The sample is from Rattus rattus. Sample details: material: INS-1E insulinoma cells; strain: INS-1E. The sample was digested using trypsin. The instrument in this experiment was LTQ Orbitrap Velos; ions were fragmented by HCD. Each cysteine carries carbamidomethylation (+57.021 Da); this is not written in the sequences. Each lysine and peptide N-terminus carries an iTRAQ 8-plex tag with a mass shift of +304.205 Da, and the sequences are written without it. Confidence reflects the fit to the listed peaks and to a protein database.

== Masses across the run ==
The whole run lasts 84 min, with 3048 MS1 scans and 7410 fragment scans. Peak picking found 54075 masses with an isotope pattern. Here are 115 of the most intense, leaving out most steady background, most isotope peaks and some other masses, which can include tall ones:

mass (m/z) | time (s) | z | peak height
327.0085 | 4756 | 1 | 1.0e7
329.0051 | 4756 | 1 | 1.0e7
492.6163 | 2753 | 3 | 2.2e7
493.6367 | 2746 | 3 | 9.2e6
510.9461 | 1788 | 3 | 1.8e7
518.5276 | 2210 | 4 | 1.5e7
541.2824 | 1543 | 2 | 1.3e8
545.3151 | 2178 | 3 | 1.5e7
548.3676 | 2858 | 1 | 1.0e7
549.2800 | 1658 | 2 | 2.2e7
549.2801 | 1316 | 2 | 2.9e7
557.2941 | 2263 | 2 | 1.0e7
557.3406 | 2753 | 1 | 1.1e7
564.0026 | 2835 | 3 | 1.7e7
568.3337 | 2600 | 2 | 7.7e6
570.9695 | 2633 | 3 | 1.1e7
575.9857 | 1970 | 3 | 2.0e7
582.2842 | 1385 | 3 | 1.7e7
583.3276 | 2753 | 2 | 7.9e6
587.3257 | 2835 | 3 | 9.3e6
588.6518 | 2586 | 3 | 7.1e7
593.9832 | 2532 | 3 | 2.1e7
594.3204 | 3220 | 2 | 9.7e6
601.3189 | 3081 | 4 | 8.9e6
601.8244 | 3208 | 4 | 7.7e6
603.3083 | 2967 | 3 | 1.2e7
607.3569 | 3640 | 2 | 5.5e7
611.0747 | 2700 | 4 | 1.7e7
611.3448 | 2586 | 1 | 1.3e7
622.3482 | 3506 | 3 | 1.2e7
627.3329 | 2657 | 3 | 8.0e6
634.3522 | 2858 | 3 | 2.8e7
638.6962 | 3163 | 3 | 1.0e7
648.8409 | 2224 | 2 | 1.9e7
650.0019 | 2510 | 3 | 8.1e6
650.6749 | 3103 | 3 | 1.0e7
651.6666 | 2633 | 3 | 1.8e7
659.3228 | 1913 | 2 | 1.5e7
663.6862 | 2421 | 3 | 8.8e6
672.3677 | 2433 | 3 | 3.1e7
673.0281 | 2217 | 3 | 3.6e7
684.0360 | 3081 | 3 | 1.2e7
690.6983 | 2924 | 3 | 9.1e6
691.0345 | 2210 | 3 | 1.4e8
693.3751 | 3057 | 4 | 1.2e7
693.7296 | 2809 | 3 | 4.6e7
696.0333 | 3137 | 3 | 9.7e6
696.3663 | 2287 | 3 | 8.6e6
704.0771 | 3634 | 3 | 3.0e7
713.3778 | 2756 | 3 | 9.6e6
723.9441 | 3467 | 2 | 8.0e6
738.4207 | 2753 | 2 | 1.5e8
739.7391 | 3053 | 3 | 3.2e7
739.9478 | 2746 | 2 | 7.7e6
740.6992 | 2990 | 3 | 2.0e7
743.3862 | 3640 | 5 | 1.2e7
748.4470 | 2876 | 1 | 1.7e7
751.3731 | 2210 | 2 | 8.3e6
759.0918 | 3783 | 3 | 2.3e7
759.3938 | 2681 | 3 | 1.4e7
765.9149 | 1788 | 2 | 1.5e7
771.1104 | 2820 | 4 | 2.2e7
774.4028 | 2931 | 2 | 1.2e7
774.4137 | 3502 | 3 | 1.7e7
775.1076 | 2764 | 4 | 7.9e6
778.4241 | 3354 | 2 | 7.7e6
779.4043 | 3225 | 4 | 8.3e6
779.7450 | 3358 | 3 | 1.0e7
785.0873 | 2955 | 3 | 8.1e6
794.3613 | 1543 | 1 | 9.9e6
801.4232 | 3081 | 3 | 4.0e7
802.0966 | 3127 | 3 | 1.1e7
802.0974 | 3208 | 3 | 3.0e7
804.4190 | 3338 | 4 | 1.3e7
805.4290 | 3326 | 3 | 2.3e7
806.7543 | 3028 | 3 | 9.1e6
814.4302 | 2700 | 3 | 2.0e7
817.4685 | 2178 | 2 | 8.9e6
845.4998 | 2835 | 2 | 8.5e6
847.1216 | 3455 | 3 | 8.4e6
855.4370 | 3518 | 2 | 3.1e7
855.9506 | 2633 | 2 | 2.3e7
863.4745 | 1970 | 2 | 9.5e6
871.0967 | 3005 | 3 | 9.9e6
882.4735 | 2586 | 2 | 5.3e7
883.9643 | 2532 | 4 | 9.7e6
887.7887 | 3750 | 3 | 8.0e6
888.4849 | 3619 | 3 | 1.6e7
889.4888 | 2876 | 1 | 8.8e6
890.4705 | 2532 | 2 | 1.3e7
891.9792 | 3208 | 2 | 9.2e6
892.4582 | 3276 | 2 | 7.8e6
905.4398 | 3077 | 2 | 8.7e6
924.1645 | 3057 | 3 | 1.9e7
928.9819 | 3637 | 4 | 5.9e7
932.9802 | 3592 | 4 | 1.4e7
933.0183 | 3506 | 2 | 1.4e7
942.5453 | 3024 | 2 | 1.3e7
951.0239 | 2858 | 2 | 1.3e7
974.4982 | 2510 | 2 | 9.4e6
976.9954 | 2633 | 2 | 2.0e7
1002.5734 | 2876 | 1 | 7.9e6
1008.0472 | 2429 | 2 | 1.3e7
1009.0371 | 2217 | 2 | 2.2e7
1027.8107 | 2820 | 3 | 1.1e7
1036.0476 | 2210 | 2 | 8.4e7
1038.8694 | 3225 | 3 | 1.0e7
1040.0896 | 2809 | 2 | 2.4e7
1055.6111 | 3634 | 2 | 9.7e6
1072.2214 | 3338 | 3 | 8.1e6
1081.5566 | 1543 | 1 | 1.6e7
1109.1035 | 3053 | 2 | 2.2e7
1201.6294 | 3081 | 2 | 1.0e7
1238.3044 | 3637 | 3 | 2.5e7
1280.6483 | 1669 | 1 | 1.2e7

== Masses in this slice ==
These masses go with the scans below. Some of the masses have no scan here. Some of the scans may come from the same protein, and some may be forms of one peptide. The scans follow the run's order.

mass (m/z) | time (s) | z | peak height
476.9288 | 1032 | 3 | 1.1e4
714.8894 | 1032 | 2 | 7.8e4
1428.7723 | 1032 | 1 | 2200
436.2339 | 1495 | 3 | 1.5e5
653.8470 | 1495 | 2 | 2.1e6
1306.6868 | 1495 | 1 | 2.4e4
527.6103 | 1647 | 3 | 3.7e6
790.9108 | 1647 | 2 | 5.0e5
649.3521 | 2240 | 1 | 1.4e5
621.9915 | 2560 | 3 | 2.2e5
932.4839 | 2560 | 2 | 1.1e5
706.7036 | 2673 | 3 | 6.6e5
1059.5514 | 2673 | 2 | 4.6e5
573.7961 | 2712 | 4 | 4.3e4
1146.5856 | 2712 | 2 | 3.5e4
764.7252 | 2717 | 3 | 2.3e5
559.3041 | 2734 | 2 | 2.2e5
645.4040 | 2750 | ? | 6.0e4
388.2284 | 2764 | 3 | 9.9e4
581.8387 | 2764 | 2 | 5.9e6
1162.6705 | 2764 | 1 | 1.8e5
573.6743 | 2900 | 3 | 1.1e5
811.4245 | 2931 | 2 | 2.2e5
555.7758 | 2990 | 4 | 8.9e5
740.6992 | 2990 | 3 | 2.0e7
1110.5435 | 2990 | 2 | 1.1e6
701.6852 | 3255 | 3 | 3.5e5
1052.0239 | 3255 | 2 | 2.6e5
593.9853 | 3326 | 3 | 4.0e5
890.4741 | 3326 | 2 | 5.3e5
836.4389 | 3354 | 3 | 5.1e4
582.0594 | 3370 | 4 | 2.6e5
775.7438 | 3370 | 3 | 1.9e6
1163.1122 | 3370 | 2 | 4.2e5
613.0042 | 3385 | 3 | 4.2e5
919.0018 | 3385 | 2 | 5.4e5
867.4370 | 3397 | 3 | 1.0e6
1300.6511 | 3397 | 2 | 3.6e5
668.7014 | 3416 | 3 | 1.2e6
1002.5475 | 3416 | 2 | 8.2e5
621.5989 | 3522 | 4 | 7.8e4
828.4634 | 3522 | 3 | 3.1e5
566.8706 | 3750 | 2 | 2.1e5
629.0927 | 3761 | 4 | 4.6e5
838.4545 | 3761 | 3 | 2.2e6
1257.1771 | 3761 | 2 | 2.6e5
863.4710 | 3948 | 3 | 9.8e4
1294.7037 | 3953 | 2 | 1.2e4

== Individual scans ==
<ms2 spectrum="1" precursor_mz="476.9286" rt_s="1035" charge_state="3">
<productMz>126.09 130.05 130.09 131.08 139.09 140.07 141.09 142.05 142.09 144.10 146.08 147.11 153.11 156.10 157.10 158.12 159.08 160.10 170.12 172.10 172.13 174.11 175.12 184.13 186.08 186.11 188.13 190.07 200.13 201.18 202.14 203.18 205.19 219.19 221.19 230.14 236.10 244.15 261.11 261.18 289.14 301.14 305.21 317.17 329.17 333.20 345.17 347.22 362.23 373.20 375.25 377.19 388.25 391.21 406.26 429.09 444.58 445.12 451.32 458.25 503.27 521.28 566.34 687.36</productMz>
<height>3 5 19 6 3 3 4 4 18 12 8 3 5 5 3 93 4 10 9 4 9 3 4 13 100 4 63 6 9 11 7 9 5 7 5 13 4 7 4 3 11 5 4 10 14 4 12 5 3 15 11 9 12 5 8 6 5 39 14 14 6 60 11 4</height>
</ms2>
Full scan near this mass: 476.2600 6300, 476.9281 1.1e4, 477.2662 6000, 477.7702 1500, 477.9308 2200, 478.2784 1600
Match: TDPSSADK, probability 90%
Source protein: GrpE protein homolog 1, mitochondrial (Grpel1, P97576, Rattus norvegicus)
Fragment ions: [(451.32, "y1"), (566.34, "y2"), (406.26, "b1"), (521.28, "b2"), (503.27, "b2-18"), (687.36, "b4-18"), (305.21, "whole tag")]

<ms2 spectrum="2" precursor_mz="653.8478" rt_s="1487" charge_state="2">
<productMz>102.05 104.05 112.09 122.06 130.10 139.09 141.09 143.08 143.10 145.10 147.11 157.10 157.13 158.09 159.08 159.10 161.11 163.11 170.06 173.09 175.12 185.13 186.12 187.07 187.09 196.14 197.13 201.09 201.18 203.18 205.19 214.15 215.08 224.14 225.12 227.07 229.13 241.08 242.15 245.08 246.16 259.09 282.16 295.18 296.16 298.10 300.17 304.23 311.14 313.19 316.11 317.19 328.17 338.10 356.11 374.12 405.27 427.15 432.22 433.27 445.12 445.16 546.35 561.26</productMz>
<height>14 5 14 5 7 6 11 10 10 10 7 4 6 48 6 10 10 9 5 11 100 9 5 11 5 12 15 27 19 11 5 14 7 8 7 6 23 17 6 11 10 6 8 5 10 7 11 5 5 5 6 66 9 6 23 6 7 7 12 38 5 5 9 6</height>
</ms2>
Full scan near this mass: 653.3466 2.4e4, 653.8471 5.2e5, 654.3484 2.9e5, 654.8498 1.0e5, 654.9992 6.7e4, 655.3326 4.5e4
Match: QLAEEDAAR, probability 99%
Source protein: a variant or close relative of Plectin (Plec, P30427, Rattus norvegicus)
Fragment ions: [(175.12, "y1"), (246.16, "y2"), (317.19, "y3"), (432.22, "y4"), (561.26, "y5"), (433.27, "b1"), (546.35, "b2"), (158.09, "y1-17"), (229.13, "y2-17"), (300.17, "y3-17"), (405.27, "a1"), (143.08, "int AA"), (157.13, "int LA-28"), (159.08, "int DA-28"), (173.09, "int AE-28"), (185.13, "int LA"), (187.07, "int DA"), (201.09, "int AE"), (227.07, "int ED-18"), (241.08, "int EE-18"), (245.08, "int ED"), (259.09, "int EE"), (298.10, "int EDA-18"), (316.11, "int EDA"), (356.11, "int EED-18"), (374.12, "int EED"), (445.16, "int AEED"), (102.05, "immonium E"), (112.09, "immonium R-17")]

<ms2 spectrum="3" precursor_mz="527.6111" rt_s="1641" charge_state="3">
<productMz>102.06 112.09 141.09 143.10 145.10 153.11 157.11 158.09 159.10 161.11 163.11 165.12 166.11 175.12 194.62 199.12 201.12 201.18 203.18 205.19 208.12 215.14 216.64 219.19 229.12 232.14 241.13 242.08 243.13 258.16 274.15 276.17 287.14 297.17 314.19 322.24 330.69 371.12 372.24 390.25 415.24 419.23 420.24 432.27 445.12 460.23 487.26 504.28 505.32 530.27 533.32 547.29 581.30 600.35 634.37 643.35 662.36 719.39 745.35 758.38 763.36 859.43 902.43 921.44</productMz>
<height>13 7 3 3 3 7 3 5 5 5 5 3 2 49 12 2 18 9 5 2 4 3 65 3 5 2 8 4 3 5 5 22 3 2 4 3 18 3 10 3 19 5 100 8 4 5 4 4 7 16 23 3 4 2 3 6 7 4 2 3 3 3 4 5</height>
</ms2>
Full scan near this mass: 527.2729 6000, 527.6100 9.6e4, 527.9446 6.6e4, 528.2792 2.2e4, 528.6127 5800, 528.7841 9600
Match: DLEGSDIDTRR, probability 99%
Source protein: Exportin-2 (Cse1l, A0ABK0L107, Rattus norvegicus)
Fragment ions: [(175.12, "y1"), (166.11, "y2^2+"), (432.27, "y3"), (216.64, "y3^2+"), (547.29, "y4"), (274.15, "y4^2+"), (330.69, "y5^2+"), (460.23, "y8^2+"), (581.30, "y10^2+"), (420.24, "b1"), (533.32, "b2"), (662.36, "b3"), (719.39, "b4"), (921.44, "b6"), (157.11, "y1-18"), (158.09, "y1-17"), (314.19, "y2-17"), (415.24, "y3-17"), (208.12, "y3-17^2+"), (530.27, "y4-17"), (643.35, "y5-17"), (758.38, "y6-17"), (902.43, "y8-17"), (505.32, "a2"), (634.37, "a3"), (201.12, "int DI-28"), (215.14, "int LE-28"), (229.12, "int DI"), (243.13, "int LE"), (258.16, "int TR"), (102.06, "immonium E"), (112.09, "immonium R-17")]

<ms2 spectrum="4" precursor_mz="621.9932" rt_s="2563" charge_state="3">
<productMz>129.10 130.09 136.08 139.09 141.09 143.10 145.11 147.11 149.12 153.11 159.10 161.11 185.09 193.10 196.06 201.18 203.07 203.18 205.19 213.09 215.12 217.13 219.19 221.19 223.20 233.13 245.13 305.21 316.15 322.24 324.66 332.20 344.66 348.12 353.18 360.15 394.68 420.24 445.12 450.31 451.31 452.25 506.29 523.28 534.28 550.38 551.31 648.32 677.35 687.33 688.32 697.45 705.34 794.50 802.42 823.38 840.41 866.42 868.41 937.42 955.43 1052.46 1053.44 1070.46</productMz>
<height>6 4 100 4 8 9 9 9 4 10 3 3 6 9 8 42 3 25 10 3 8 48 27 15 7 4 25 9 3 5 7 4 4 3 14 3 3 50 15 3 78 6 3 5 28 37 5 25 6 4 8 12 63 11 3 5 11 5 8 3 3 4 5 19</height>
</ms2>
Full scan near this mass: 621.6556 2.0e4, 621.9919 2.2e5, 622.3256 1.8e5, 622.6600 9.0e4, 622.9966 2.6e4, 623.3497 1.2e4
Match: DNNGYSDPFVK, probability 99%
Source protein: Protein piccolo (Pclo, Q9JKS6, Rattus norvegicus)
Fragment ions: [(451.31, "y1"), (550.38, "y2"), (697.45, "y3"), (794.50, "y4"), (420.24, "b1"), (534.28, "b2"), (648.32, "b3"), (705.34, "b4"), (868.41, "b5"), (1070.46, "b7"), (687.33, "b4-18"), (688.32, "b4-17"), (937.42, "b6-18"), (1052.46, "b7-18"), (1053.44, "b7-17"), (506.29, "a2"), (677.35, "a4"), (840.41, "a5"), (185.09, "int DP-28"), (203.07, "int SD"), (213.09, "int DP"), (217.13, "int PF-28"), (245.13, "int PF"), (360.15, "int DPF"), (136.08, "immonium Y"), (305.21, "whole tag")]

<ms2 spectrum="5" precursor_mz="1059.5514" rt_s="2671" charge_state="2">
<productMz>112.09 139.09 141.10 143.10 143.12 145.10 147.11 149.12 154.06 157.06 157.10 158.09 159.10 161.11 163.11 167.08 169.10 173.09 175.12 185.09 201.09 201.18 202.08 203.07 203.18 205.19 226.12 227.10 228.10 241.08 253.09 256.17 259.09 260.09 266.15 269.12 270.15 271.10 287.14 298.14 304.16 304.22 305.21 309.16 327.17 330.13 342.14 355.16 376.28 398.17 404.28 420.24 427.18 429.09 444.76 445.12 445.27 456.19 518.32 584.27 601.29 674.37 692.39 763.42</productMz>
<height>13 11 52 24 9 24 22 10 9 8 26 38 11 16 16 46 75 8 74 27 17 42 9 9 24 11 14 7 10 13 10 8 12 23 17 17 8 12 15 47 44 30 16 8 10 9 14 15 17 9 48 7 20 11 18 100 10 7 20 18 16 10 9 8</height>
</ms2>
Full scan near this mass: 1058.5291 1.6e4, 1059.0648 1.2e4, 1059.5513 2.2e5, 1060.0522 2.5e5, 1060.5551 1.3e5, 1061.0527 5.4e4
Match: VNSSAVSDGLPSVPAEER, probability 90%
Source protein: Crystallin beta-gamma domain containing 3 (Crybg3, M0RDY6, Rattus norvegicus)
Fragment ions: [(175.12, "y1"), (304.16, "y2"), (601.29, "y5"), (404.28, "b1"), (518.32, "b2"), (692.39, "b4"), (763.42, "b5"), (158.09, "y1-17"), (287.14, "y2-17"), (584.27, "y5-17"), (674.37, "b4-18"), (376.28, "a1"), (260.09, "int SDG"), (298.14, "int PAE"), (330.13, "int AEE"), (427.18, "int PAEE"), (112.09, "immonium R-17"), (305.21, "whole tag")]

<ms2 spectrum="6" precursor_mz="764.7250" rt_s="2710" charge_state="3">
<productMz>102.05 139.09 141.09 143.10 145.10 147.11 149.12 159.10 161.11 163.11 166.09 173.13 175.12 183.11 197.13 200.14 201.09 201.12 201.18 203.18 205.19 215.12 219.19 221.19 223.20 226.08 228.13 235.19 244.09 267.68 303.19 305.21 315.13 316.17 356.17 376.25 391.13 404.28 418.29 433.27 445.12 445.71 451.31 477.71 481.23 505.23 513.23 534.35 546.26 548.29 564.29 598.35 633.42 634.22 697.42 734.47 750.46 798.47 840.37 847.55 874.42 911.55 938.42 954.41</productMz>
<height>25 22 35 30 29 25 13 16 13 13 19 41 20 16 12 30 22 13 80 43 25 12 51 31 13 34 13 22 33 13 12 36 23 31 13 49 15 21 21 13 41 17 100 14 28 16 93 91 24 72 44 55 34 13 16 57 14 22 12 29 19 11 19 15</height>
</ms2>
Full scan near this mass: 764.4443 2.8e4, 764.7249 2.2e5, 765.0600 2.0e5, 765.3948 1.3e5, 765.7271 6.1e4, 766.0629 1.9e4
Match: AGDM[Dioxidation]ENAENILTVM[Oxidation]K, probability 90%
Source protein: a variant or close relative of Leucine-rich PPR motif-containing protein, mitochondrial (Lrpprc, Q5SGE0, Rattus norvegicus)
Fragment ions: [(451.31, "y1"), (598.35, "y2"), (697.42, "y3"), (798.47, "y4"), (911.55, "y5"), (376.25, "b1"), (433.27, "b2"), (548.29, "b3"), (840.37, "b5"), (954.41, "b6"), (534.35, "y2-64"), (633.42, "y3-64"), (734.47, "y4-64"), (847.55, "y5-64"), (102.05, "immonium E"), (305.21, "whole tag")]

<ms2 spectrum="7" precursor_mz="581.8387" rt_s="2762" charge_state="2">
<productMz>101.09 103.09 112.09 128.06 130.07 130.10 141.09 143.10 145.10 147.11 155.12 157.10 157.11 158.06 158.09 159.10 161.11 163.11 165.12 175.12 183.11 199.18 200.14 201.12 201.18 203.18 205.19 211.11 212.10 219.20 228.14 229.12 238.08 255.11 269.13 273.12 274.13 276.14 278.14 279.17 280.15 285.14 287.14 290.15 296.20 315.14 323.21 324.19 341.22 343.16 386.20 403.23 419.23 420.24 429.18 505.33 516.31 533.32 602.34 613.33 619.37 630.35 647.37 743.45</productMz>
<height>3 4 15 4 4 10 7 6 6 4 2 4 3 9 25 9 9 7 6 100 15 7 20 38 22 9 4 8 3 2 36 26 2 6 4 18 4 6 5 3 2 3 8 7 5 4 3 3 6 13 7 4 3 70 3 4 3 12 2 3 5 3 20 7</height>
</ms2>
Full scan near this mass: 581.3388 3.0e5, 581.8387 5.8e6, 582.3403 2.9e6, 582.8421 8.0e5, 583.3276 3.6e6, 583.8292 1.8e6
Match: DLNLLDR, probability 99%
Source protein: Lanosterol 14-alpha demethylase (Cyp51a1, Q64654, Rattus norvegicus)
Fragment ions: [(175.12, "y1"), (290.15, "y2"), (403.23, "y3"), (516.31, "y4"), (630.35, "y5"), (743.45, "y6"), (420.24, "b1"), (533.32, "b2"), (647.37, "b3"), (157.11, "y1-18"), (158.09, "y1-17"), (273.12, "y2-17"), (386.20, "y3-17"), (613.33, "y5-17"), (505.33, "a2"), (619.37, "a3"), (200.14, "int LN-28"), (201.12, "int LD-28"), (228.14, "int LN"), (229.12, "int LD"), (341.22, "int LNL"), (112.09, "immonium R-17")]

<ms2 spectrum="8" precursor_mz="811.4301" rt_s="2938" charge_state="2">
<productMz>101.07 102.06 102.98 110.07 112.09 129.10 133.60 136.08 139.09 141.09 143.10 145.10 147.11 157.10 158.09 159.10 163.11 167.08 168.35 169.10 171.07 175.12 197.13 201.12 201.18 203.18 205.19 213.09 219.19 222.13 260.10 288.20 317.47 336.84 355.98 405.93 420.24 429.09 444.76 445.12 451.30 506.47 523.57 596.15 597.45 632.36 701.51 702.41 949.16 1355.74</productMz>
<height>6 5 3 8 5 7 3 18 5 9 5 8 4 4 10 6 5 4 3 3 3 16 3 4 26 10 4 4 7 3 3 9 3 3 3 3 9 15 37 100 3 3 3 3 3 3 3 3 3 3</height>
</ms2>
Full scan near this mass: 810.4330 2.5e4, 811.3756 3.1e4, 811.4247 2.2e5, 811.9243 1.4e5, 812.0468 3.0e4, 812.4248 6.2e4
Match: no reliable match

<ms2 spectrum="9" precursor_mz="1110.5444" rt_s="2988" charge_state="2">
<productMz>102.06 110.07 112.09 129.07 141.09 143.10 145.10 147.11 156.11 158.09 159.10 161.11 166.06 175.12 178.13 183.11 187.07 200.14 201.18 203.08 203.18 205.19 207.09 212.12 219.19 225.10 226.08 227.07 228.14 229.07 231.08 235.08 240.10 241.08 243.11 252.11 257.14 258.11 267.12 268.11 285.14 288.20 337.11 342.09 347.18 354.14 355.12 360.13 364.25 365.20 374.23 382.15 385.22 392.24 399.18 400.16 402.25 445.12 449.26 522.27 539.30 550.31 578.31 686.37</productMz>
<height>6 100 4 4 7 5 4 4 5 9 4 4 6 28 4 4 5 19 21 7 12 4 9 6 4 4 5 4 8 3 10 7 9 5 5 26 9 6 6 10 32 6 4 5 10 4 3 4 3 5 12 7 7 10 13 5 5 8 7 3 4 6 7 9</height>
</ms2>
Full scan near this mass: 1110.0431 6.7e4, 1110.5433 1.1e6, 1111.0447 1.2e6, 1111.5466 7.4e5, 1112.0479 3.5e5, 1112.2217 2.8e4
Match: SGEEQNLIEDDFHNLR, probability 99%
Source protein: Mucin-13 (Muc13, P97881, Rattus norvegicus)
Fragment ions: [(175.12, "y1"), (288.20, "y2"), (402.25, "y3"), (539.30, "y4"), (686.37, "y5"), (392.24, "b1"), (449.26, "b2"), (578.31, "b3"), (158.09, "y1-17"), (385.22, "y3-17"), (522.27, "y4-17"), (364.25, "a1"), (550.31, "a3"), (365.20, "int HNL"), (399.18, "int FHN"), (400.16, "int DFH"), (102.06, "immonium E"), (110.07, "immonium H"), (112.09, "immonium R-17")]

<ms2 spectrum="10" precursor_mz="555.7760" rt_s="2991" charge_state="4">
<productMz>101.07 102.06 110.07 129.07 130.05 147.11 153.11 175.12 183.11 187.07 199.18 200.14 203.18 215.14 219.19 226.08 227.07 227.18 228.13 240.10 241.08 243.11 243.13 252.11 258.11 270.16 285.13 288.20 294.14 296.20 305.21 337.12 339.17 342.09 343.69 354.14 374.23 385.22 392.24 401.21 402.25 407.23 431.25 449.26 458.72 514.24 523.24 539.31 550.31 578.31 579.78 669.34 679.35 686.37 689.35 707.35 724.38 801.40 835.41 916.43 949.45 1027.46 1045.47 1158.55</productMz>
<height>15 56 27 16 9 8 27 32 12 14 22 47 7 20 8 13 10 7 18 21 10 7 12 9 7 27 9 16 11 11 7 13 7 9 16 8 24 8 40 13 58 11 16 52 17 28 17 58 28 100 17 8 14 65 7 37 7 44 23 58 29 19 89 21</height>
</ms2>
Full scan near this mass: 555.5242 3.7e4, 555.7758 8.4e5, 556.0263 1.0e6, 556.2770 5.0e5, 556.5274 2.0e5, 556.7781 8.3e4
The same neutral mass as scan 9, at another charge and at about the same time. The peaks in common include scan 9's b1, b2, b3, y1, y2, y3, y4 and y5.
Match: SGEEQNLIEDDFHNLR, probability 99%
Source protein: Mucin-13 (Muc13, P97881, Rattus norvegicus)
Fragment ions: [(175.12, "y1"), (288.20, "y2"), (402.25, "y3"), (539.31, "y4"), (270.16, "y4^2+"), (686.37, "y5"), (343.69, "y5^2+"), (801.40, "y6"), (401.21, "y6^2+"), (916.43, "y7"), (458.72, "y7^2+"), (1045.47, "y8"), (523.24, "y8^2+"), (1158.55, "y9"), (579.78, "y9^2+"), (392.24, "b1"), (449.26, "b2"), (578.31, "b3"), (707.35, "b4"), (835.41, "b5"), (949.45, "b6"), (385.22, "y3-17"), (669.34, "y5-17"), (1027.46, "y8-18"), (514.24, "y8-18^2+"), (431.25, "b2-18"), (689.35, "b4-18"), (550.31, "a3"), (679.35, "a4"), (187.07, "int GE"), (199.18, "int LI-28"), (200.14, "int NL-28"), (215.14, "int IE-28"), (227.18, "int LI"), (228.13, "int NL"), (240.10, "int EQ-18"), (243.11, "int QN"), (243.13, "int IE"), (252.11, "int HN"), (258.11, "int EQ"), (285.13, "int FH"), (101.07, "immonium Q"), (102.06, "immonium E"), (110.07, "immonium H"), (305.21, "whole tag")]

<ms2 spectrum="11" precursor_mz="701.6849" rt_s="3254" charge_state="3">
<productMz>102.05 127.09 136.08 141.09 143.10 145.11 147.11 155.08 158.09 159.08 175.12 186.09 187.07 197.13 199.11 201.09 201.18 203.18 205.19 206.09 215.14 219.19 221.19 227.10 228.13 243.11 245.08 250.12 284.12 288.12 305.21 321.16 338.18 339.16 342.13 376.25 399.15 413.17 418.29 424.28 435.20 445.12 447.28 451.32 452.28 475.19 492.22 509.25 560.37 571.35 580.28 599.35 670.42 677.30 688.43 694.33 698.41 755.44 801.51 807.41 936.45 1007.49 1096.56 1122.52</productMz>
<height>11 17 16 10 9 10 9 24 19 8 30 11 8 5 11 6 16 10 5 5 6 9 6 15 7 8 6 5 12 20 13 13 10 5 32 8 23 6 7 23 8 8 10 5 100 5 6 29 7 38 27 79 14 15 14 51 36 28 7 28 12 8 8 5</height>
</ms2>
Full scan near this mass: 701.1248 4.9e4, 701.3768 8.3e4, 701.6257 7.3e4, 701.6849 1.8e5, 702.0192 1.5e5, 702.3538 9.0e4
Match: FFVGPEDAEINAGNYR, probability 99%
Source protein: Inositol hexakisphosphate and diphosphoinositol-pentakisphosphate kinase (Ppip5k2, A0ABK0LQY2, Rattus norvegicus)
Fragment ions: [(175.12, "y1"), (338.18, "y2"), (509.25, "y4"), (580.28, "y5"), (694.33, "y6"), (807.41, "y7"), (936.45, "y8"), (1007.49, "y9"), (1122.52, "y10"), (452.28, "b1"), (599.35, "b2"), (698.41, "b3"), (755.44, "b4"), (1096.56, "b7"), (158.09, "y1-17"), (321.16, "y2-17"), (435.20, "y3-17"), (492.22, "y4-17"), (677.30, "y6-17"), (424.28, "a1"), (571.35, "a2"), (670.42, "a3"), (127.09, "int GP-28"), (155.08, "int GP"), (159.08, "int DA-28"), (186.09, "int NA"), (187.07, "int DA"), (199.11, "int PE-28"), (201.09, "int AE"), (227.10, "int PE"), (228.13, "int IN"), (243.11, "int NAG"), (245.08, "int ED"), (284.12, "int GPE"), (342.13, "int PED"), (399.15, "int GPED"), (413.17, "int PEDA"), (102.05, "immonium E"), (136.08, "immonium Y"), (305.21, "whole tag")]

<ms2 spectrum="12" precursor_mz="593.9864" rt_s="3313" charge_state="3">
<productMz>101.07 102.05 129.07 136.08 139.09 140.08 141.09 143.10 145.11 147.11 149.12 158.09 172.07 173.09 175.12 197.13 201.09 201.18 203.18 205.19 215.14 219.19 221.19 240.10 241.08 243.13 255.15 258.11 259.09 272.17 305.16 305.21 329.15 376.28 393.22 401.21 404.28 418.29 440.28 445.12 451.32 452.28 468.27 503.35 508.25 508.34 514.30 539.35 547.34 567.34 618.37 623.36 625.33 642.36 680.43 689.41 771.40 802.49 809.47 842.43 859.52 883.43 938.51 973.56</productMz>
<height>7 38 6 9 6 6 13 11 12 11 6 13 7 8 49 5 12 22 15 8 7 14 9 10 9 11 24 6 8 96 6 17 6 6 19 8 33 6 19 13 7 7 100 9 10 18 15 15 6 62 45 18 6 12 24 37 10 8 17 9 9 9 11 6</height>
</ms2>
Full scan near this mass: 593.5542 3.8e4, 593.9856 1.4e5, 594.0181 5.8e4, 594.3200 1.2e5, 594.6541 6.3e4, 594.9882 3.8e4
Match: YVLEEAEQLEPR, probability 99%
Source protein: Pre-mRNA-splicing factor 38B (Prpf38a, D3ZGL5, Rattus norvegicus)
Fragment ions: [(175.12, "y1"), (272.17, "y2"), (401.21, "y3"), (514.30, "y4"), (642.36, "y5"), (771.40, "y6"), (842.43, "y7"), (468.27, "b1"), (567.34, "b2"), (680.43, "b3"), (809.47, "b4"), (938.51, "b5"), (158.09, "y1-17"), (255.15, "y2-17"), (625.33, "y5-17"), (440.28, "a1"), (539.35, "a2"), (173.09, "int EA-28"), (201.09, "int EA"), (215.14, "int LE-28"), (240.10, "int EQ-18"), (241.08, "int EE-18"), (243.13, "int LE"), (258.11, "int EQ"), (259.09, "int EE"), (329.15, "int AEQ"), (101.07, "immonium Q"), (102.05, "immonium E"), (136.08, "immonium Y"), (305.21, "whole tag")]

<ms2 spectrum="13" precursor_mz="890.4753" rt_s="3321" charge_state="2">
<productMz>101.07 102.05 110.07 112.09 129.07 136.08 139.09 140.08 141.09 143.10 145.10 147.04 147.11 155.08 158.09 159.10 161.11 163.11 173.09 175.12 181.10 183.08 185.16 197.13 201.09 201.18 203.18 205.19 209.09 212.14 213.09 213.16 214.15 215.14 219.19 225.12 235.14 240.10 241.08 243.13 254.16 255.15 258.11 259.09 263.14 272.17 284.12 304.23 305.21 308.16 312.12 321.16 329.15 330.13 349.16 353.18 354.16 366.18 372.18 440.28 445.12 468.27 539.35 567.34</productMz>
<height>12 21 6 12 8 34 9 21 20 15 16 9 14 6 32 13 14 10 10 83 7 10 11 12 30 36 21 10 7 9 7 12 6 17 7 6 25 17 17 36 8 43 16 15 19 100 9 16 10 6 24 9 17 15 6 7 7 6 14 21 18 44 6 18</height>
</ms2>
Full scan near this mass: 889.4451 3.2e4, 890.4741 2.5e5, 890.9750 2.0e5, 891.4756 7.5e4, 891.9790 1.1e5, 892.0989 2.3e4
Same neutral mass as scan 12, in a different charge state and at about the same time. The peaks in common include that scan's b1, b2, y1 and y2.
Match: YVLEEAEQLEPR, probability 90%
Source protein: Pre-mRNA-splicing factor 38B (Prpf38a, D3ZGL5, Rattus norvegicus)
Fragment ions: [(175.12, "y1"), (272.17, "y2"), (468.27, "b1"), (567.34, "b2"), (158.09, "y1-17"), (254.16, "y2-18"), (255.15, "y2-17"), (440.28, "a1"), (539.35, "a2"), (312.12, "int EEA-18"), (329.15, "int AEQ"), (330.13, "int EEA"), (354.16, "int LEE-18"), (372.18, "int LEE"), (101.07, "immonium Q"), (102.05, "immonium E"), (112.09, "immonium R-17"), (136.08, "immonium Y"), (305.21, "whole tag")]

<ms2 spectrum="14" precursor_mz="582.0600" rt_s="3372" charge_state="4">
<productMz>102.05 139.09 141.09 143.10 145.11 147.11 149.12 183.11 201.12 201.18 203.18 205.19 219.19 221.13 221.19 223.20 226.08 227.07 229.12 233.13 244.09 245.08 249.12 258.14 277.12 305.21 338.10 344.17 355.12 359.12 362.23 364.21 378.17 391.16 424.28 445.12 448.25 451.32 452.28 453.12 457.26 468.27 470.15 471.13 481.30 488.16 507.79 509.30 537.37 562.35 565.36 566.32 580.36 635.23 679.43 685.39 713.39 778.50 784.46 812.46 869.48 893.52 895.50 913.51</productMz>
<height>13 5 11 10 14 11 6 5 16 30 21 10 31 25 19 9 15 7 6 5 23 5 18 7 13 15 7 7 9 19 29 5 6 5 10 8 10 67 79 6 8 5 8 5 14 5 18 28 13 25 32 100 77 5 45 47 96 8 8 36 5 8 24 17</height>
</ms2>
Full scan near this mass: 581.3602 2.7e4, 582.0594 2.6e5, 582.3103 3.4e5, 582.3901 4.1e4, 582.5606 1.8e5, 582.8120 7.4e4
Match: GFGFVTFENEDVVEK, probability 99%
Source protein: Musashi RNA-binding protein 2 (Msi2, A0A8I6GG20, Rattus norvegicus)
Fragment ions: [(451.32, "y1"), (580.36, "y2"), (679.43, "y3"), (778.50, "y4"), (893.52, "y5"), (362.23, "b1"), (509.30, "b2"), (566.32, "b3"), (713.39, "b4"), (812.46, "b5"), (913.51, "b6"), (562.35, "y2-18"), (895.50, "b6-18"), (481.30, "a2"), (685.39, "a4"), (784.46, "a5"), (183.11, "int VT-18"), (201.12, "int VT"), (221.13, "int TF-28"), (226.08, "int EN-18"), (227.07, "int ED-18"), (229.12, "int VE"), (244.09, "int EN"), (245.08, "int ED"), (249.12, "int TF"), (277.12, "int FE"), (359.12, "int NED"), (378.17, "int TFE"), (391.16, "int FEN"), (488.16, "int ENED"), (102.05, "immonium E"), (305.21, "whole tag")]

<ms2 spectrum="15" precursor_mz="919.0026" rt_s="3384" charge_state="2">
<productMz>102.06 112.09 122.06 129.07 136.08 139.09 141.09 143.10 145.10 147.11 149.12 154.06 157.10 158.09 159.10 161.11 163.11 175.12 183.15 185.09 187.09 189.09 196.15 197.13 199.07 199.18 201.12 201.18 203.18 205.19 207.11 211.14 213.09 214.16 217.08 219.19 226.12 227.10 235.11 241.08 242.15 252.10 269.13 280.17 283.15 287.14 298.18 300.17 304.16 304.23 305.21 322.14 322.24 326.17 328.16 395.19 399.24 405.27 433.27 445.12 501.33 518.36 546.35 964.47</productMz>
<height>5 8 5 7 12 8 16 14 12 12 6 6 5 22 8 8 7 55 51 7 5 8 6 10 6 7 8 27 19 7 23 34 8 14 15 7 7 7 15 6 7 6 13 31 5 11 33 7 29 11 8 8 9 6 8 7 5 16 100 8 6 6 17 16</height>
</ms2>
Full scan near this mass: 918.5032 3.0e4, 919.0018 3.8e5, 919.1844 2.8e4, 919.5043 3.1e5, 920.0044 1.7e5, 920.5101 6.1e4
Match: QIIVDPLSFSEER, probability 90%
Source protein: Catenin alpha-1 (Ctnna1, Q5U302, Rattus norvegicus)
Fragment ions: [(175.12, "y1"), (304.16, "y2"), (964.47, "y8"), (433.27, "b1"), (546.35, "b2"), (158.09, "y1-17"), (287.14, "y2-17"), (405.27, "a1"), (518.36, "a2"), (280.17, "int PLS-18"), (298.18, "int PLS"), (322.14, "int SFS"), (326.17, "int DPL"), (102.06, "immonium E"), (112.09, "immonium R-17"), (305.21, "whole tag")]

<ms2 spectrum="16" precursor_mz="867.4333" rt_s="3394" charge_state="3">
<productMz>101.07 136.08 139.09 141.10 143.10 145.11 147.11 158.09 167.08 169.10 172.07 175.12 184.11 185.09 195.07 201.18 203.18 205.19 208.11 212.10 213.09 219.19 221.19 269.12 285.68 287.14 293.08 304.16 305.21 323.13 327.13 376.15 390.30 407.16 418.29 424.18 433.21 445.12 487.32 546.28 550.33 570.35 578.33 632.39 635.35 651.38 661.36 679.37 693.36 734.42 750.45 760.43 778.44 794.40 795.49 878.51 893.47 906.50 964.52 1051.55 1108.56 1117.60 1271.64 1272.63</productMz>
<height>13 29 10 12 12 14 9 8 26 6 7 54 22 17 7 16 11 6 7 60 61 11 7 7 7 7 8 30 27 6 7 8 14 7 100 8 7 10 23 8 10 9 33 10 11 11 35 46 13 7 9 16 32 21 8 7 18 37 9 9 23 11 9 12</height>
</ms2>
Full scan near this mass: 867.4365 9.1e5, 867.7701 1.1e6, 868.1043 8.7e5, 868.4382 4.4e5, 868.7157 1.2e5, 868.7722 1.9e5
Match: ICTVQPNPDYGSAVTFLEER, probability 99%
Source protein: Aminoacylase-1A (Acy1a, Q6AYS7, Rattus norvegicus)
Fragment ions: [(175.12, "y1"), (304.16, "y2"), (433.21, "y3"), (546.28, "y4"), (693.36, "y5"), (794.40, "y6"), (893.47, "y7"), (964.52, "y8"), (1051.55, "y9"), (1108.56, "y10"), (1271.64, "y11"), (418.29, "b1"), (578.33, "b2"), (679.37, "b3"), (778.44, "b4"), (906.50, "b5"), (1117.60, "b7"), (158.09, "y1-17"), (287.14, "y2-17"), (661.36, "b3-18"), (760.43, "b4-18"), (390.30, "a1"), (550.33, "a2"), (651.38, "a3"), (750.45, "a4"), (878.51, "a5"), (184.11, "int PN-28"), (185.09, "int PD-28"), (212.10, "int PN"), (213.09, "int PD"), (327.13, "int NPD"), (376.15, "int PDY"), (424.18, "int PNPD"), (101.07, "immonium Q"), (136.08, "immonium Y"), (305.21, "whole tag"), (1272.63, "y11 13C")]

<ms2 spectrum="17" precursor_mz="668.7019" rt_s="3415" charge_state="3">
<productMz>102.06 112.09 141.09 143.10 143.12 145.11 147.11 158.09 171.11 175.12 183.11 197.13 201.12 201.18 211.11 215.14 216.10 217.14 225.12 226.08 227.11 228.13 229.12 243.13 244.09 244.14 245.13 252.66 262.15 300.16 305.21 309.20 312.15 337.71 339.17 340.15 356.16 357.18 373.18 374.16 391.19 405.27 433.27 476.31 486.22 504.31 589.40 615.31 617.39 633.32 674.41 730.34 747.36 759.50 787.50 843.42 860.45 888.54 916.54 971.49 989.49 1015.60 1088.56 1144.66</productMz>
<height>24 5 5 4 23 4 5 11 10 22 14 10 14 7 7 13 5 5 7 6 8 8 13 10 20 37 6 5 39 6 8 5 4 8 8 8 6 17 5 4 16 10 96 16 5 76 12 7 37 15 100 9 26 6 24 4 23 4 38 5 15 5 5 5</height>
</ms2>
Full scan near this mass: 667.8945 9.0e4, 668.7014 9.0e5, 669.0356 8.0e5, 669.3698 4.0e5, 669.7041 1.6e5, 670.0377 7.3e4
Match: QAIGIEVELNEIESR, probability 99%
Source protein: Nucleoporin 205 (Nup205, A0A8I5ZJ67, Rattus norvegicus)
Fragment ions: [(175.12, "y1"), (262.15, "y2"), (391.19, "y3"), (633.32, "y5"), (747.36, "y6"), (860.45, "y7"), (989.49, "y8"), (1088.56, "y9"), (433.27, "b1"), (504.31, "b2"), (617.39, "b3"), (674.41, "b4"), (787.50, "b5"), (916.54, "b6"), (1015.60, "b7"), (1144.66, "b8"), (158.09, "y1-17"), (244.14, "y2-18"), (245.13, "y2-17"), (373.18, "y3-18"), (374.16, "y3-17"), (615.31, "y5-18"), (730.34, "y6-17"), (843.42, "y7-17"), (971.49, "y8-18"), (405.27, "a1"), (476.31, "a2"), (589.40, "a3"), (759.50, "a5"), (888.54, "a6"), (143.12, "int IG-28"), (171.11, "int IG"), (201.12, "int EV-28"), (211.11, "int EV-18"), (215.14, "int IE-28"), (216.10, "int NE-28"), (225.12, "int IE-18"), (226.08, "int NE-18"), (228.13, "int LN"), (229.12, "int EV"), (243.13, "int IE"), (244.09, "int NE"), (300.16, "int GIE"), (339.17, "int ELN-18"), (357.18, "int ELN"), (486.22, "int ELNE"), (102.06, "immonium E"), (112.09, "immonium R-17"), (305.21, "whole tag")]

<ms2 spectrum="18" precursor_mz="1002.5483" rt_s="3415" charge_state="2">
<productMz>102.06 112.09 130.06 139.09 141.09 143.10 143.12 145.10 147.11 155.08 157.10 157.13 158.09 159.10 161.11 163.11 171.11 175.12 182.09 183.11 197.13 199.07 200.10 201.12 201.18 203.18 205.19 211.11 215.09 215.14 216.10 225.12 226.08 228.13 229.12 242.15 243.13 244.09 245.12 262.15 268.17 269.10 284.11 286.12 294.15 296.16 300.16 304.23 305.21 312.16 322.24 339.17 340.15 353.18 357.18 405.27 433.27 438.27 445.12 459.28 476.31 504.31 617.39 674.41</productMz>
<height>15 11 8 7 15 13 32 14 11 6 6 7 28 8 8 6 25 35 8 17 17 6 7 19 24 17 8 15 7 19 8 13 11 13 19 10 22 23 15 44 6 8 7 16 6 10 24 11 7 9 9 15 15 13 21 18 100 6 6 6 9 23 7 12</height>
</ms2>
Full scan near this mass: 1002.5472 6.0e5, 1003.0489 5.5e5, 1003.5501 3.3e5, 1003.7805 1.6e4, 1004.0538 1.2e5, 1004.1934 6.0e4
The same neutral mass as scan 17, in a different charge state and at about the same time. Shared peaks include scan 17's b1, b2, b3, b4, y1 and y2.
Match: QAIGIEVELNEIESR, probability 90%
Source protein: Nucleoporin 205 (Nup205, A0A8I5ZJ67, Rattus norvegicus)
Fragment ions: [(175.12, "y1"), (262.15, "y2"), (433.27, "b1"), (504.31, "b2"), (617.39, "b3"), (674.41, "b4"), (158.09, "y1-17"), (245.12, "y2-17"), (405.27, "a1"), (476.31, "a2"), (242.15, "int AIG"), (300.16, "int GIE"), (339.17, "int ELN-18"), (357.18, "int ELN"), (102.06, "immonium E"), (112.09, "immonium R-17"), (305.21, "whole tag")]

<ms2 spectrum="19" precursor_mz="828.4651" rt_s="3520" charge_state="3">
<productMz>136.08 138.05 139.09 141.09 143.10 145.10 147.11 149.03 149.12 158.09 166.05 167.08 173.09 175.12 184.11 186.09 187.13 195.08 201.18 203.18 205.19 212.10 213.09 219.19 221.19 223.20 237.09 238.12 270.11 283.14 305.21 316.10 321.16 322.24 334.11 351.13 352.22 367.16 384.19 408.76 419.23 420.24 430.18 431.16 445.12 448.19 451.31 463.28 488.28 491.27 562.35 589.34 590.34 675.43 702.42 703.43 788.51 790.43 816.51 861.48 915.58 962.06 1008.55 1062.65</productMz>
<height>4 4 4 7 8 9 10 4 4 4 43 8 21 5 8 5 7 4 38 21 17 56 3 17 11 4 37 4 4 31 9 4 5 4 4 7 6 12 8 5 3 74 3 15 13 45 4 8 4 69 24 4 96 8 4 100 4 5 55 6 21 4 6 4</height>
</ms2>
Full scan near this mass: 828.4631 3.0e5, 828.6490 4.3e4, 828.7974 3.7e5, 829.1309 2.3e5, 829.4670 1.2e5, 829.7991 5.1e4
Match: DAVLLVFANKQDLPNAM[Oxidation], probability 99%
Source protein: ADP-ribosylation factor 1 (Arf1, P84079, Rattus norvegicus) (or a close relative)
Fragment ions: [(166.05, "y1"), (237.09, "y2"), (351.13, "y3"), (448.19, "y4"), (420.24, "b1"), (491.27, "b2"), (590.34, "b3"), (703.43, "b4"), (816.51, "b5"), (915.58, "b6"), (1062.65, "b7"), (962.06, "b12^2+"), (173.09, "y2-64"), (334.11, "y3-17"), (384.19, "y4-64"), (430.18, "y4-18"), (431.16, "y4-17"), (463.28, "a2"), (562.35, "a3"), (675.43, "a4"), (788.51, "a5"), (158.09, "int AN-28"), (184.11, "int PN-28"), (186.09, "int AN"), (212.10, "int PN"), (283.14, "int PNA"), (790.43, "int NKQD"), (305.21, "whole tag")]

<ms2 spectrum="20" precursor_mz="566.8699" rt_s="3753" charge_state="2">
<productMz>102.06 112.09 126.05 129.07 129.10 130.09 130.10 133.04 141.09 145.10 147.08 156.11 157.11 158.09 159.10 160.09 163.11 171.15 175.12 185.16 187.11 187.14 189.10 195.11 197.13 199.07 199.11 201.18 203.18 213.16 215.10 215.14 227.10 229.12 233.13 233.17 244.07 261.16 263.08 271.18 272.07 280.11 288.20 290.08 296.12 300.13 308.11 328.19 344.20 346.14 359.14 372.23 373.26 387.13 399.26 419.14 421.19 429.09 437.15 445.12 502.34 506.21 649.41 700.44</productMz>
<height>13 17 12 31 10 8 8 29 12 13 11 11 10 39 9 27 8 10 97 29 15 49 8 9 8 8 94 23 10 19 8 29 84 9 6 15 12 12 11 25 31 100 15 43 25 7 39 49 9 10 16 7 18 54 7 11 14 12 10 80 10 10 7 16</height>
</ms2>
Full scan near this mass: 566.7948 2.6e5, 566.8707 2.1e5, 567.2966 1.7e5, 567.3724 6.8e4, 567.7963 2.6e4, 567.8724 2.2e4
Match: none found

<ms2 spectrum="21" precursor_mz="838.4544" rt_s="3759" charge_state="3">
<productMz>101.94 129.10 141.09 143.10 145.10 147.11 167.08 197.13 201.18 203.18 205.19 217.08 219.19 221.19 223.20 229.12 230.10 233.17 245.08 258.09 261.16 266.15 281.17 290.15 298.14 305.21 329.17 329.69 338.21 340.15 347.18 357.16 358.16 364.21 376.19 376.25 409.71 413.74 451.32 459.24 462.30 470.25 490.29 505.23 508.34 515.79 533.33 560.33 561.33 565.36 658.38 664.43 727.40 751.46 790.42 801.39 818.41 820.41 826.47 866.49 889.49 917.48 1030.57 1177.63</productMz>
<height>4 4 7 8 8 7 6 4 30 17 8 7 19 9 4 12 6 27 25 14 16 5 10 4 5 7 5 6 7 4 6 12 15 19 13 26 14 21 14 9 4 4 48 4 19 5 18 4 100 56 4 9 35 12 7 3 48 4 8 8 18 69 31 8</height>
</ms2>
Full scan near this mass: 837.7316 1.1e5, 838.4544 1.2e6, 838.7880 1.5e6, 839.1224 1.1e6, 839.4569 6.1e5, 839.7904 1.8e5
Match: ANAPCVIFIDELDSVGGK, probability 99%
Source protein: ATP-dependent zinc metalloprotease YME1L1 (Yme1l1, Q925S8, Rattus norvegicus)
Fragment ions: [(451.32, "y1"), (508.34, "y2"), (565.36, "y3"), (664.43, "y4"), (751.46, "y5"), (866.49, "y6"), (376.25, "b1"), (490.29, "b2"), (561.33, "b3"), (658.38, "b4"), (818.41, "b5"), (917.48, "b6"), (1030.57, "b7"), (1177.63, "b8"), (790.42, "y12-17^2+"), (801.39, "b5-17"), (462.30, "a2"), (533.33, "a3"), (889.49, "a6"), (217.08, "int DE-28"), (229.12, "int ID"), (230.10, "int PC-28"), (233.17, "int IF-28"), (245.08, "int DE"), (258.09, "int PC"), (261.16, "int IF"), (340.15, "int IDE-18"), (357.16, "int PCV"), (358.16, "int IDE"), (376.19, "int FID"), (470.25, "int PCVI"), (505.23, "int FIDE"), (305.21, "whole tag")]

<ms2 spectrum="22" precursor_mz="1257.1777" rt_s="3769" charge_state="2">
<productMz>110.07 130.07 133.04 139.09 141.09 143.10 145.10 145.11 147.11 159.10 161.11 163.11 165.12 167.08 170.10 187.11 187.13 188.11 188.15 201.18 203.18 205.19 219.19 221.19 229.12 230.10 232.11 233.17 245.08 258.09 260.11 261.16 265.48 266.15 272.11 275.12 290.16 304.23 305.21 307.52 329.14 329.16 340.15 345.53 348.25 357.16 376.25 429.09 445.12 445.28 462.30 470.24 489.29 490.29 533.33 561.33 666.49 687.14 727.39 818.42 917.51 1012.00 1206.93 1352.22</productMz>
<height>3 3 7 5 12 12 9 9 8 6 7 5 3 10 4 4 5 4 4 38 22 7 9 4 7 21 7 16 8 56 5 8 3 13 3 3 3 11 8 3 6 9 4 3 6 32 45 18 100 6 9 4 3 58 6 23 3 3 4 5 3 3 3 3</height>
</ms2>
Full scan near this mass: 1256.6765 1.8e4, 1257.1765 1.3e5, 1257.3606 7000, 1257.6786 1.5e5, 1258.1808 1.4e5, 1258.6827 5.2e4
The same neutral mass as scan 21, in a different charge state and at about the same time. Recurring here: scan 21's b1, b2, b3 and b5.
Match: ANAPCVIFIDELDSVGGK, probability 90%
Source protein: ATP-dependent zinc metalloprotease YME1L1 (Yme1l1, Q925S8, Rattus norvegicus)
Fragment ions: [(376.25, "b1"), (490.29, "b2"), (561.33, "b3"), (818.42, "b5"), (348.25, "a1"), (462.30, "a2"), (533.33, "a3"), (357.16, "int PCV"), (470.24, "int PCVI"), (133.04, "immonium C(cam)"), (305.21, "whole tag")]

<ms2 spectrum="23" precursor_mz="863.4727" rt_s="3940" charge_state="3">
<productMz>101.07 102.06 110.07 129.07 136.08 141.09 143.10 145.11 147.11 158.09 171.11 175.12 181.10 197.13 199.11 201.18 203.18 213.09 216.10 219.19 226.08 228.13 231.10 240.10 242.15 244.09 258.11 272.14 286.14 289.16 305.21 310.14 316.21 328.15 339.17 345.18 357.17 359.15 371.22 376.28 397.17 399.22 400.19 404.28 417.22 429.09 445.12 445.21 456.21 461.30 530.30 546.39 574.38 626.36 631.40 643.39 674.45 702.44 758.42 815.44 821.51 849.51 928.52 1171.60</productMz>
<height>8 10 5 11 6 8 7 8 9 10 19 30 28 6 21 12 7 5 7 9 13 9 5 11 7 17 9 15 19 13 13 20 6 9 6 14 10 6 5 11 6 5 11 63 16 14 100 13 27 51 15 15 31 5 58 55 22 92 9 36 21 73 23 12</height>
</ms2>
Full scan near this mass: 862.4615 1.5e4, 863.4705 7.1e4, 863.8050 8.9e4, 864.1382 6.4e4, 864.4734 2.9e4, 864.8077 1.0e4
Match: VGIGAFPTEQINEIGDLLQNR, probability 99%
Source protein: Adenylosuccinate synthetase (Adss1, A0A8I6G9X7, Rattus norvegicus)
Fragment ions: [(175.12, "y1"), (289.16, "y2"), (417.22, "y3"), (530.30, "y4"), (643.39, "y5"), (758.42, "y6"), (815.44, "y7"), (928.52, "y8"), (1171.60, "y10"), (404.28, "b1"), (461.30, "b2"), (574.38, "b3"), (631.40, "b4"), (702.44, "b5"), (849.51, "b6"), (158.09, "y1-17"), (272.14, "y2-17"), (400.19, "y3-17"), (626.36, "y5-17"), (376.28, "a1"), (546.39, "a3"), (674.45, "a5"), (821.51, "a6"), (129.07, "int GA"), (171.11, "int GI"), (181.10, "int PT-18"), (199.11, "int PT"), (213.09, "int TE-18"), (216.10, "int NE-28"), (226.08, "int NE-18"), (228.13, "int IN"), (231.10, "int TE"), (240.10, "int EQ-18"), (242.15, "int QI"), (244.09, "int NE"), (258.11, "int EQ"), (286.14, "int IGD"), (310.14, "int PTE-18"), (328.15, "int PTE"), (339.17, "int INE-18"), (357.17, "int INE"), (359.15, "int TEQ"), (399.22, "int IGDL"), (456.21, "int PTEQ"), (101.07, "immonium Q"), (102.06, "immonium E"), (305.21, "whole tag")]

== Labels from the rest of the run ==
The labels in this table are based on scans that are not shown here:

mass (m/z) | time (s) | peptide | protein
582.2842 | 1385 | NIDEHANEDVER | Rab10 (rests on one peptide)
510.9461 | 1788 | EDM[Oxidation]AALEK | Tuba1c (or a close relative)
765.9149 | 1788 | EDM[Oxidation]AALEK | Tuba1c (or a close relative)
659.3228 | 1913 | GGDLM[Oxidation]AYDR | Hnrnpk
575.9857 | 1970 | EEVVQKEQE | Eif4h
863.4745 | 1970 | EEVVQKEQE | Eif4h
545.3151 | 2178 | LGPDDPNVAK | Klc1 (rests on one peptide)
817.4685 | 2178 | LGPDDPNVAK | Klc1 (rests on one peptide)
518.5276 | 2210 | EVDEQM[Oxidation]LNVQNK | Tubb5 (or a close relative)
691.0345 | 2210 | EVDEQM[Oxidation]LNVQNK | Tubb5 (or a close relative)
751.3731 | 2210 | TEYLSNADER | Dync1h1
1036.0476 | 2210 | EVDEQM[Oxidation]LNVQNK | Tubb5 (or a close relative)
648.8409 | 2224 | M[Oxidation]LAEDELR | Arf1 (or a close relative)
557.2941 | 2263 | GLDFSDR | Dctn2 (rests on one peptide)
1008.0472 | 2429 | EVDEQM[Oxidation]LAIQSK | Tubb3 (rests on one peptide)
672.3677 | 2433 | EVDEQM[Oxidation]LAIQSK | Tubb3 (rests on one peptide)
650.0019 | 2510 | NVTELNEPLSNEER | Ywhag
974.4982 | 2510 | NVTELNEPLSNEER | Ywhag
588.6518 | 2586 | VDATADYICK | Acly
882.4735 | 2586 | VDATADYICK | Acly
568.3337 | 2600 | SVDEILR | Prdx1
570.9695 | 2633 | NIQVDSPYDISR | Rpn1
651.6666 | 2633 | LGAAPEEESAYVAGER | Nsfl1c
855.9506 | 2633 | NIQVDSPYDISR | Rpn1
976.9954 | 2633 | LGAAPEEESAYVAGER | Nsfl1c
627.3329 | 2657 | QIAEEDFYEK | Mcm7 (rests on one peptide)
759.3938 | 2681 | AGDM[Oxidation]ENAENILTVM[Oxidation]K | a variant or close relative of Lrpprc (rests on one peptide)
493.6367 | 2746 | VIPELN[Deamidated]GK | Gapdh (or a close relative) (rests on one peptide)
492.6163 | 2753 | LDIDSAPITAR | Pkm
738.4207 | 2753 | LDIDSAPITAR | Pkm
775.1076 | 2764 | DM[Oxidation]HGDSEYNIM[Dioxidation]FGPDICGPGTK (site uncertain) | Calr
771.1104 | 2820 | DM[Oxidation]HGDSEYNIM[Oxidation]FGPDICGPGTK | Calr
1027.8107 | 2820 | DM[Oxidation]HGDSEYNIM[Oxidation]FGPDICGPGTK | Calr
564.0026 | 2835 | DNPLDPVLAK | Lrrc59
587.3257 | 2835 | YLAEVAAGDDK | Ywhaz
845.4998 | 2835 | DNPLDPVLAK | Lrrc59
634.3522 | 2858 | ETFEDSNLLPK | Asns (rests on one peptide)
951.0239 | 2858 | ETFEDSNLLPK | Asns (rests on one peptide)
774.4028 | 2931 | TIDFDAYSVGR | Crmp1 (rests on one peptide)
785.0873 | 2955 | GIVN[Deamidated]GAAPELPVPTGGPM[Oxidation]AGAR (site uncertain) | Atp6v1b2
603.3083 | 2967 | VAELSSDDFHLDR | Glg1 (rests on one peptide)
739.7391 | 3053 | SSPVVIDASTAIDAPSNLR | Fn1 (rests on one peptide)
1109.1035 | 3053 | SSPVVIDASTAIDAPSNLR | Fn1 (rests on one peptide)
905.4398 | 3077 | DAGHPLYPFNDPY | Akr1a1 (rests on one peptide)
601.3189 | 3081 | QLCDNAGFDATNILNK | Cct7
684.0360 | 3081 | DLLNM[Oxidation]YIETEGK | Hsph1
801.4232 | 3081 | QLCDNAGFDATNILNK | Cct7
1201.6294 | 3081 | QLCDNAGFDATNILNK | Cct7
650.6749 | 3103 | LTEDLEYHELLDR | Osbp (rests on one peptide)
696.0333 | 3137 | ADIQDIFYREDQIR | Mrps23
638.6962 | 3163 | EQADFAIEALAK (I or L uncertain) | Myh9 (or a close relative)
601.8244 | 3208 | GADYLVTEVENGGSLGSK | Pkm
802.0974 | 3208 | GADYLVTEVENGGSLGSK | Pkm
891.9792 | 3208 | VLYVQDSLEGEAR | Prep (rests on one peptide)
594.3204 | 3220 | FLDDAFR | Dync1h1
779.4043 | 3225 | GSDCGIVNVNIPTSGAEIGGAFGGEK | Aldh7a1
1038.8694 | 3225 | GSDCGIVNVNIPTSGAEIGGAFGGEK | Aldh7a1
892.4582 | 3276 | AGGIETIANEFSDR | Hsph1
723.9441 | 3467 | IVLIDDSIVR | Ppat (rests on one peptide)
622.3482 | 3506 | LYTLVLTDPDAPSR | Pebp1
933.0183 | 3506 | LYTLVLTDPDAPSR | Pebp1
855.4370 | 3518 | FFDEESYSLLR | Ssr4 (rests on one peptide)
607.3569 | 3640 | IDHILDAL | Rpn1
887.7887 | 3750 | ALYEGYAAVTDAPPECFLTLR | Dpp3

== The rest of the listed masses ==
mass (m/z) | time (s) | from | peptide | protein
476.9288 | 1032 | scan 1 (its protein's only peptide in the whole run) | TDPSSADK | Grpel1 (rests on one peptide)
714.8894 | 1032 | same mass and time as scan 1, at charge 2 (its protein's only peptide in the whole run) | TDPSSADK | Grpel1 (rests on one peptide)
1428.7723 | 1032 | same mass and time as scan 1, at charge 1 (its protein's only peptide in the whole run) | TDPSSADK | Grpel1 (rests on one peptide)
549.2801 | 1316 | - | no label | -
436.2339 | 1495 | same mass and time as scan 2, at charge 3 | QLAEEDAAR | a variant or close relative of Plec
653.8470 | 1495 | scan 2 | QLAEEDAAR | a variant or close relative of Plec
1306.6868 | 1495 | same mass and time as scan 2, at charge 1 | QLAEEDAAR | a variant or close relative of Plec
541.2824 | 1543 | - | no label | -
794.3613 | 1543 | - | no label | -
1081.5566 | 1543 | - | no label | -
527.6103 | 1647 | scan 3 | DLEGSDIDTRR | Cse1l
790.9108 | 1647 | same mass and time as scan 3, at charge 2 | DLEGSDIDTRR | Cse1l
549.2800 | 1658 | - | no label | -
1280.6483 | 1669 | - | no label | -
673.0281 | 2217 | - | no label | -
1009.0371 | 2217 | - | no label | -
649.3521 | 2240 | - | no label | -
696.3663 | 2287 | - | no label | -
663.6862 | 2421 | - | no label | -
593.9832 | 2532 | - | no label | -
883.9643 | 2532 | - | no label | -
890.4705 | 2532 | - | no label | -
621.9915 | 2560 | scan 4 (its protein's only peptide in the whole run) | DNNGYSDPFVK | Pclo (rests on one peptide)
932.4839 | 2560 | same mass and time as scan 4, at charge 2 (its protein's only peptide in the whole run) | DNNGYSDPFVK | Pclo (rests on one peptide)
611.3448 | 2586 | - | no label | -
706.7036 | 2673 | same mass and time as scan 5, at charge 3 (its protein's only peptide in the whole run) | VNSSAVSDGLPSVPAEER | Crybg3 (rests on one peptide)
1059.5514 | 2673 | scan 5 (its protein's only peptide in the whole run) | VNSSAVSDGLPSVPAEER | Crybg3 (rests on one peptide)
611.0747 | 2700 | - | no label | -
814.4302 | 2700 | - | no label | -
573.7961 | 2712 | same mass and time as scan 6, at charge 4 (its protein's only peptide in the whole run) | AGDM[Dioxidation]ENAENILTVM[Oxidation]K | a variant or close relative of Lrpprc (rests on one peptide)
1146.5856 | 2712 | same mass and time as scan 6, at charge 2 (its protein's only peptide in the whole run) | AGDM[Dioxidation]ENAENILTVM[Oxidation]K | a variant or close relative of Lrpprc (rests on one peptide)
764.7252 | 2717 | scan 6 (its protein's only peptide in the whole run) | AGDM[Dioxidation]ENAENILTVM[Oxidation]K | a variant or close relative of Lrpprc (rests on one peptide)
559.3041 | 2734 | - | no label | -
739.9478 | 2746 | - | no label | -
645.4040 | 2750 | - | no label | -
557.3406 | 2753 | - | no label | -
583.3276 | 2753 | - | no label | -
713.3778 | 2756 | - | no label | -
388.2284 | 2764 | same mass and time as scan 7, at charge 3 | DLNLLDR | Cyp51a1
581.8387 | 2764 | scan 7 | DLNLLDR | Cyp51a1
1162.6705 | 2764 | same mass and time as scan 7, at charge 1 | DLNLLDR | Cyp51a1
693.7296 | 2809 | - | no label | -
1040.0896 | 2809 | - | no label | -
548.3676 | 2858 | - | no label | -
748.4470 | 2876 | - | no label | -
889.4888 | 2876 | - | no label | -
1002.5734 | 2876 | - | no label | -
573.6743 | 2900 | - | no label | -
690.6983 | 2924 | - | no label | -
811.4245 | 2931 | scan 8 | no label | -
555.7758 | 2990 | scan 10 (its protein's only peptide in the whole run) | SGEEQNLIEDDFHNLR | Muc13 (rests on one peptide)
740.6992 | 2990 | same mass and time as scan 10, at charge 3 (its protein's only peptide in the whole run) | SGEEQNLIEDDFHNLR | Muc13 (rests on one peptide)
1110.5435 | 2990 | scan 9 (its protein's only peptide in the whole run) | SGEEQNLIEDDFHNLR | Muc13 (rests on one peptide)
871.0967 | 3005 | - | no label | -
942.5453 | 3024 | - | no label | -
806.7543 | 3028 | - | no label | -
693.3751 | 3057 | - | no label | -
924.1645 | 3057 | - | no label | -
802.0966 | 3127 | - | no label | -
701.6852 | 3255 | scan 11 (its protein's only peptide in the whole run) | FFVGPEDAEINAGNYR | Ppip5k2 (rests on one peptide)
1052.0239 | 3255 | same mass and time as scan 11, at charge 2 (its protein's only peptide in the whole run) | FFVGPEDAEINAGNYR | Ppip5k2 (rests on one peptide)
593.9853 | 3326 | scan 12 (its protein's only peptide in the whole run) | YVLEEAEQLEPR | Prpf38a (rests on one peptide)
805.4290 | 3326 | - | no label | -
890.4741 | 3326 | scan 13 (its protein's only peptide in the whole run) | YVLEEAEQLEPR | Prpf38a (rests on one peptide)
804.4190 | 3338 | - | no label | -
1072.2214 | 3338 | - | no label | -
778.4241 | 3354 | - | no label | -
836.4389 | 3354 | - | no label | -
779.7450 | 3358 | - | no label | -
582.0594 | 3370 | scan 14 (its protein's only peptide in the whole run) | GFGFVTFENEDVVEK | Msi2 (rests on one peptide)
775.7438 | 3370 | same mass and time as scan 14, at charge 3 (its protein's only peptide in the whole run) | GFGFVTFENEDVVEK | Msi2 (rests on one peptide)
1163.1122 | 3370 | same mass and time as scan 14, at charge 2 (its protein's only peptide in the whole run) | GFGFVTFENEDVVEK | Msi2 (rests on one peptide)
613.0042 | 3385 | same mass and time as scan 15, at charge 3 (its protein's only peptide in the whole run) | QIIVDPLSFSEER | Ctnna1 (rests on one peptide)
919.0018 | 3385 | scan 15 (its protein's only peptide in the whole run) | QIIVDPLSFSEER | Ctnna1 (rests on one peptide)
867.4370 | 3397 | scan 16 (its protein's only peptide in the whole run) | ICTVQPNPDYGSAVTFLEER | Acy1a (rests on one peptide)
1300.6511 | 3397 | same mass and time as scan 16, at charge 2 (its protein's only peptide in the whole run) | ICTVQPNPDYGSAVTFLEER | Acy1a (rests on one peptide)
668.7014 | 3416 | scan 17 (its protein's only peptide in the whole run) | QAIGIEVELNEIESR | Nup205 (rests on one peptide)
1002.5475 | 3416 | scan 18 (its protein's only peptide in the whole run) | QAIGIEVELNEIESR | Nup205 (rests on one peptide)
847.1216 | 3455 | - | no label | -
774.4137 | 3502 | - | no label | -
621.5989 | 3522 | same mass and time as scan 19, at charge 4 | DAVLLVFANKQDLPNAM[Oxidation] | Arf1 (or a close relative)
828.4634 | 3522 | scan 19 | DAVLLVFANKQDLPNAM[Oxidation] | Arf1 (or a close relative)
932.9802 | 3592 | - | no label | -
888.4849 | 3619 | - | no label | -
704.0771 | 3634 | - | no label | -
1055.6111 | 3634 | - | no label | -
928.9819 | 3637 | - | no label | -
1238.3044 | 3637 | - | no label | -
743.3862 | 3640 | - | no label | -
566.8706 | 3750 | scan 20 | no label | -
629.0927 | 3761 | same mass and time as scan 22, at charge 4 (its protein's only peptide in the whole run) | ANAPCVIFIDELDSVGGK | Yme1l1 (rests on one peptide)
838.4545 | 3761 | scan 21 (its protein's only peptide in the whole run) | ANAPCVIFIDELDSVGGK | Yme1l1 (rests on one peptide)
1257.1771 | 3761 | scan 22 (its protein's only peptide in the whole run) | ANAPCVIFIDELDSVGGK | Yme1l1 (rests on one peptide)
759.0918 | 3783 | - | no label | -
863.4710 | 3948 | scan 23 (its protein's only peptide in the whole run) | VGIGAFPTEQINEIGDLLQNR | Adss1 (rests on one peptide)
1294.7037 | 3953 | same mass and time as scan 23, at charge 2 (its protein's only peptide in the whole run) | VGIGAFPTEQINEIGDLLQNR | Adss1 (rests on one peptide)
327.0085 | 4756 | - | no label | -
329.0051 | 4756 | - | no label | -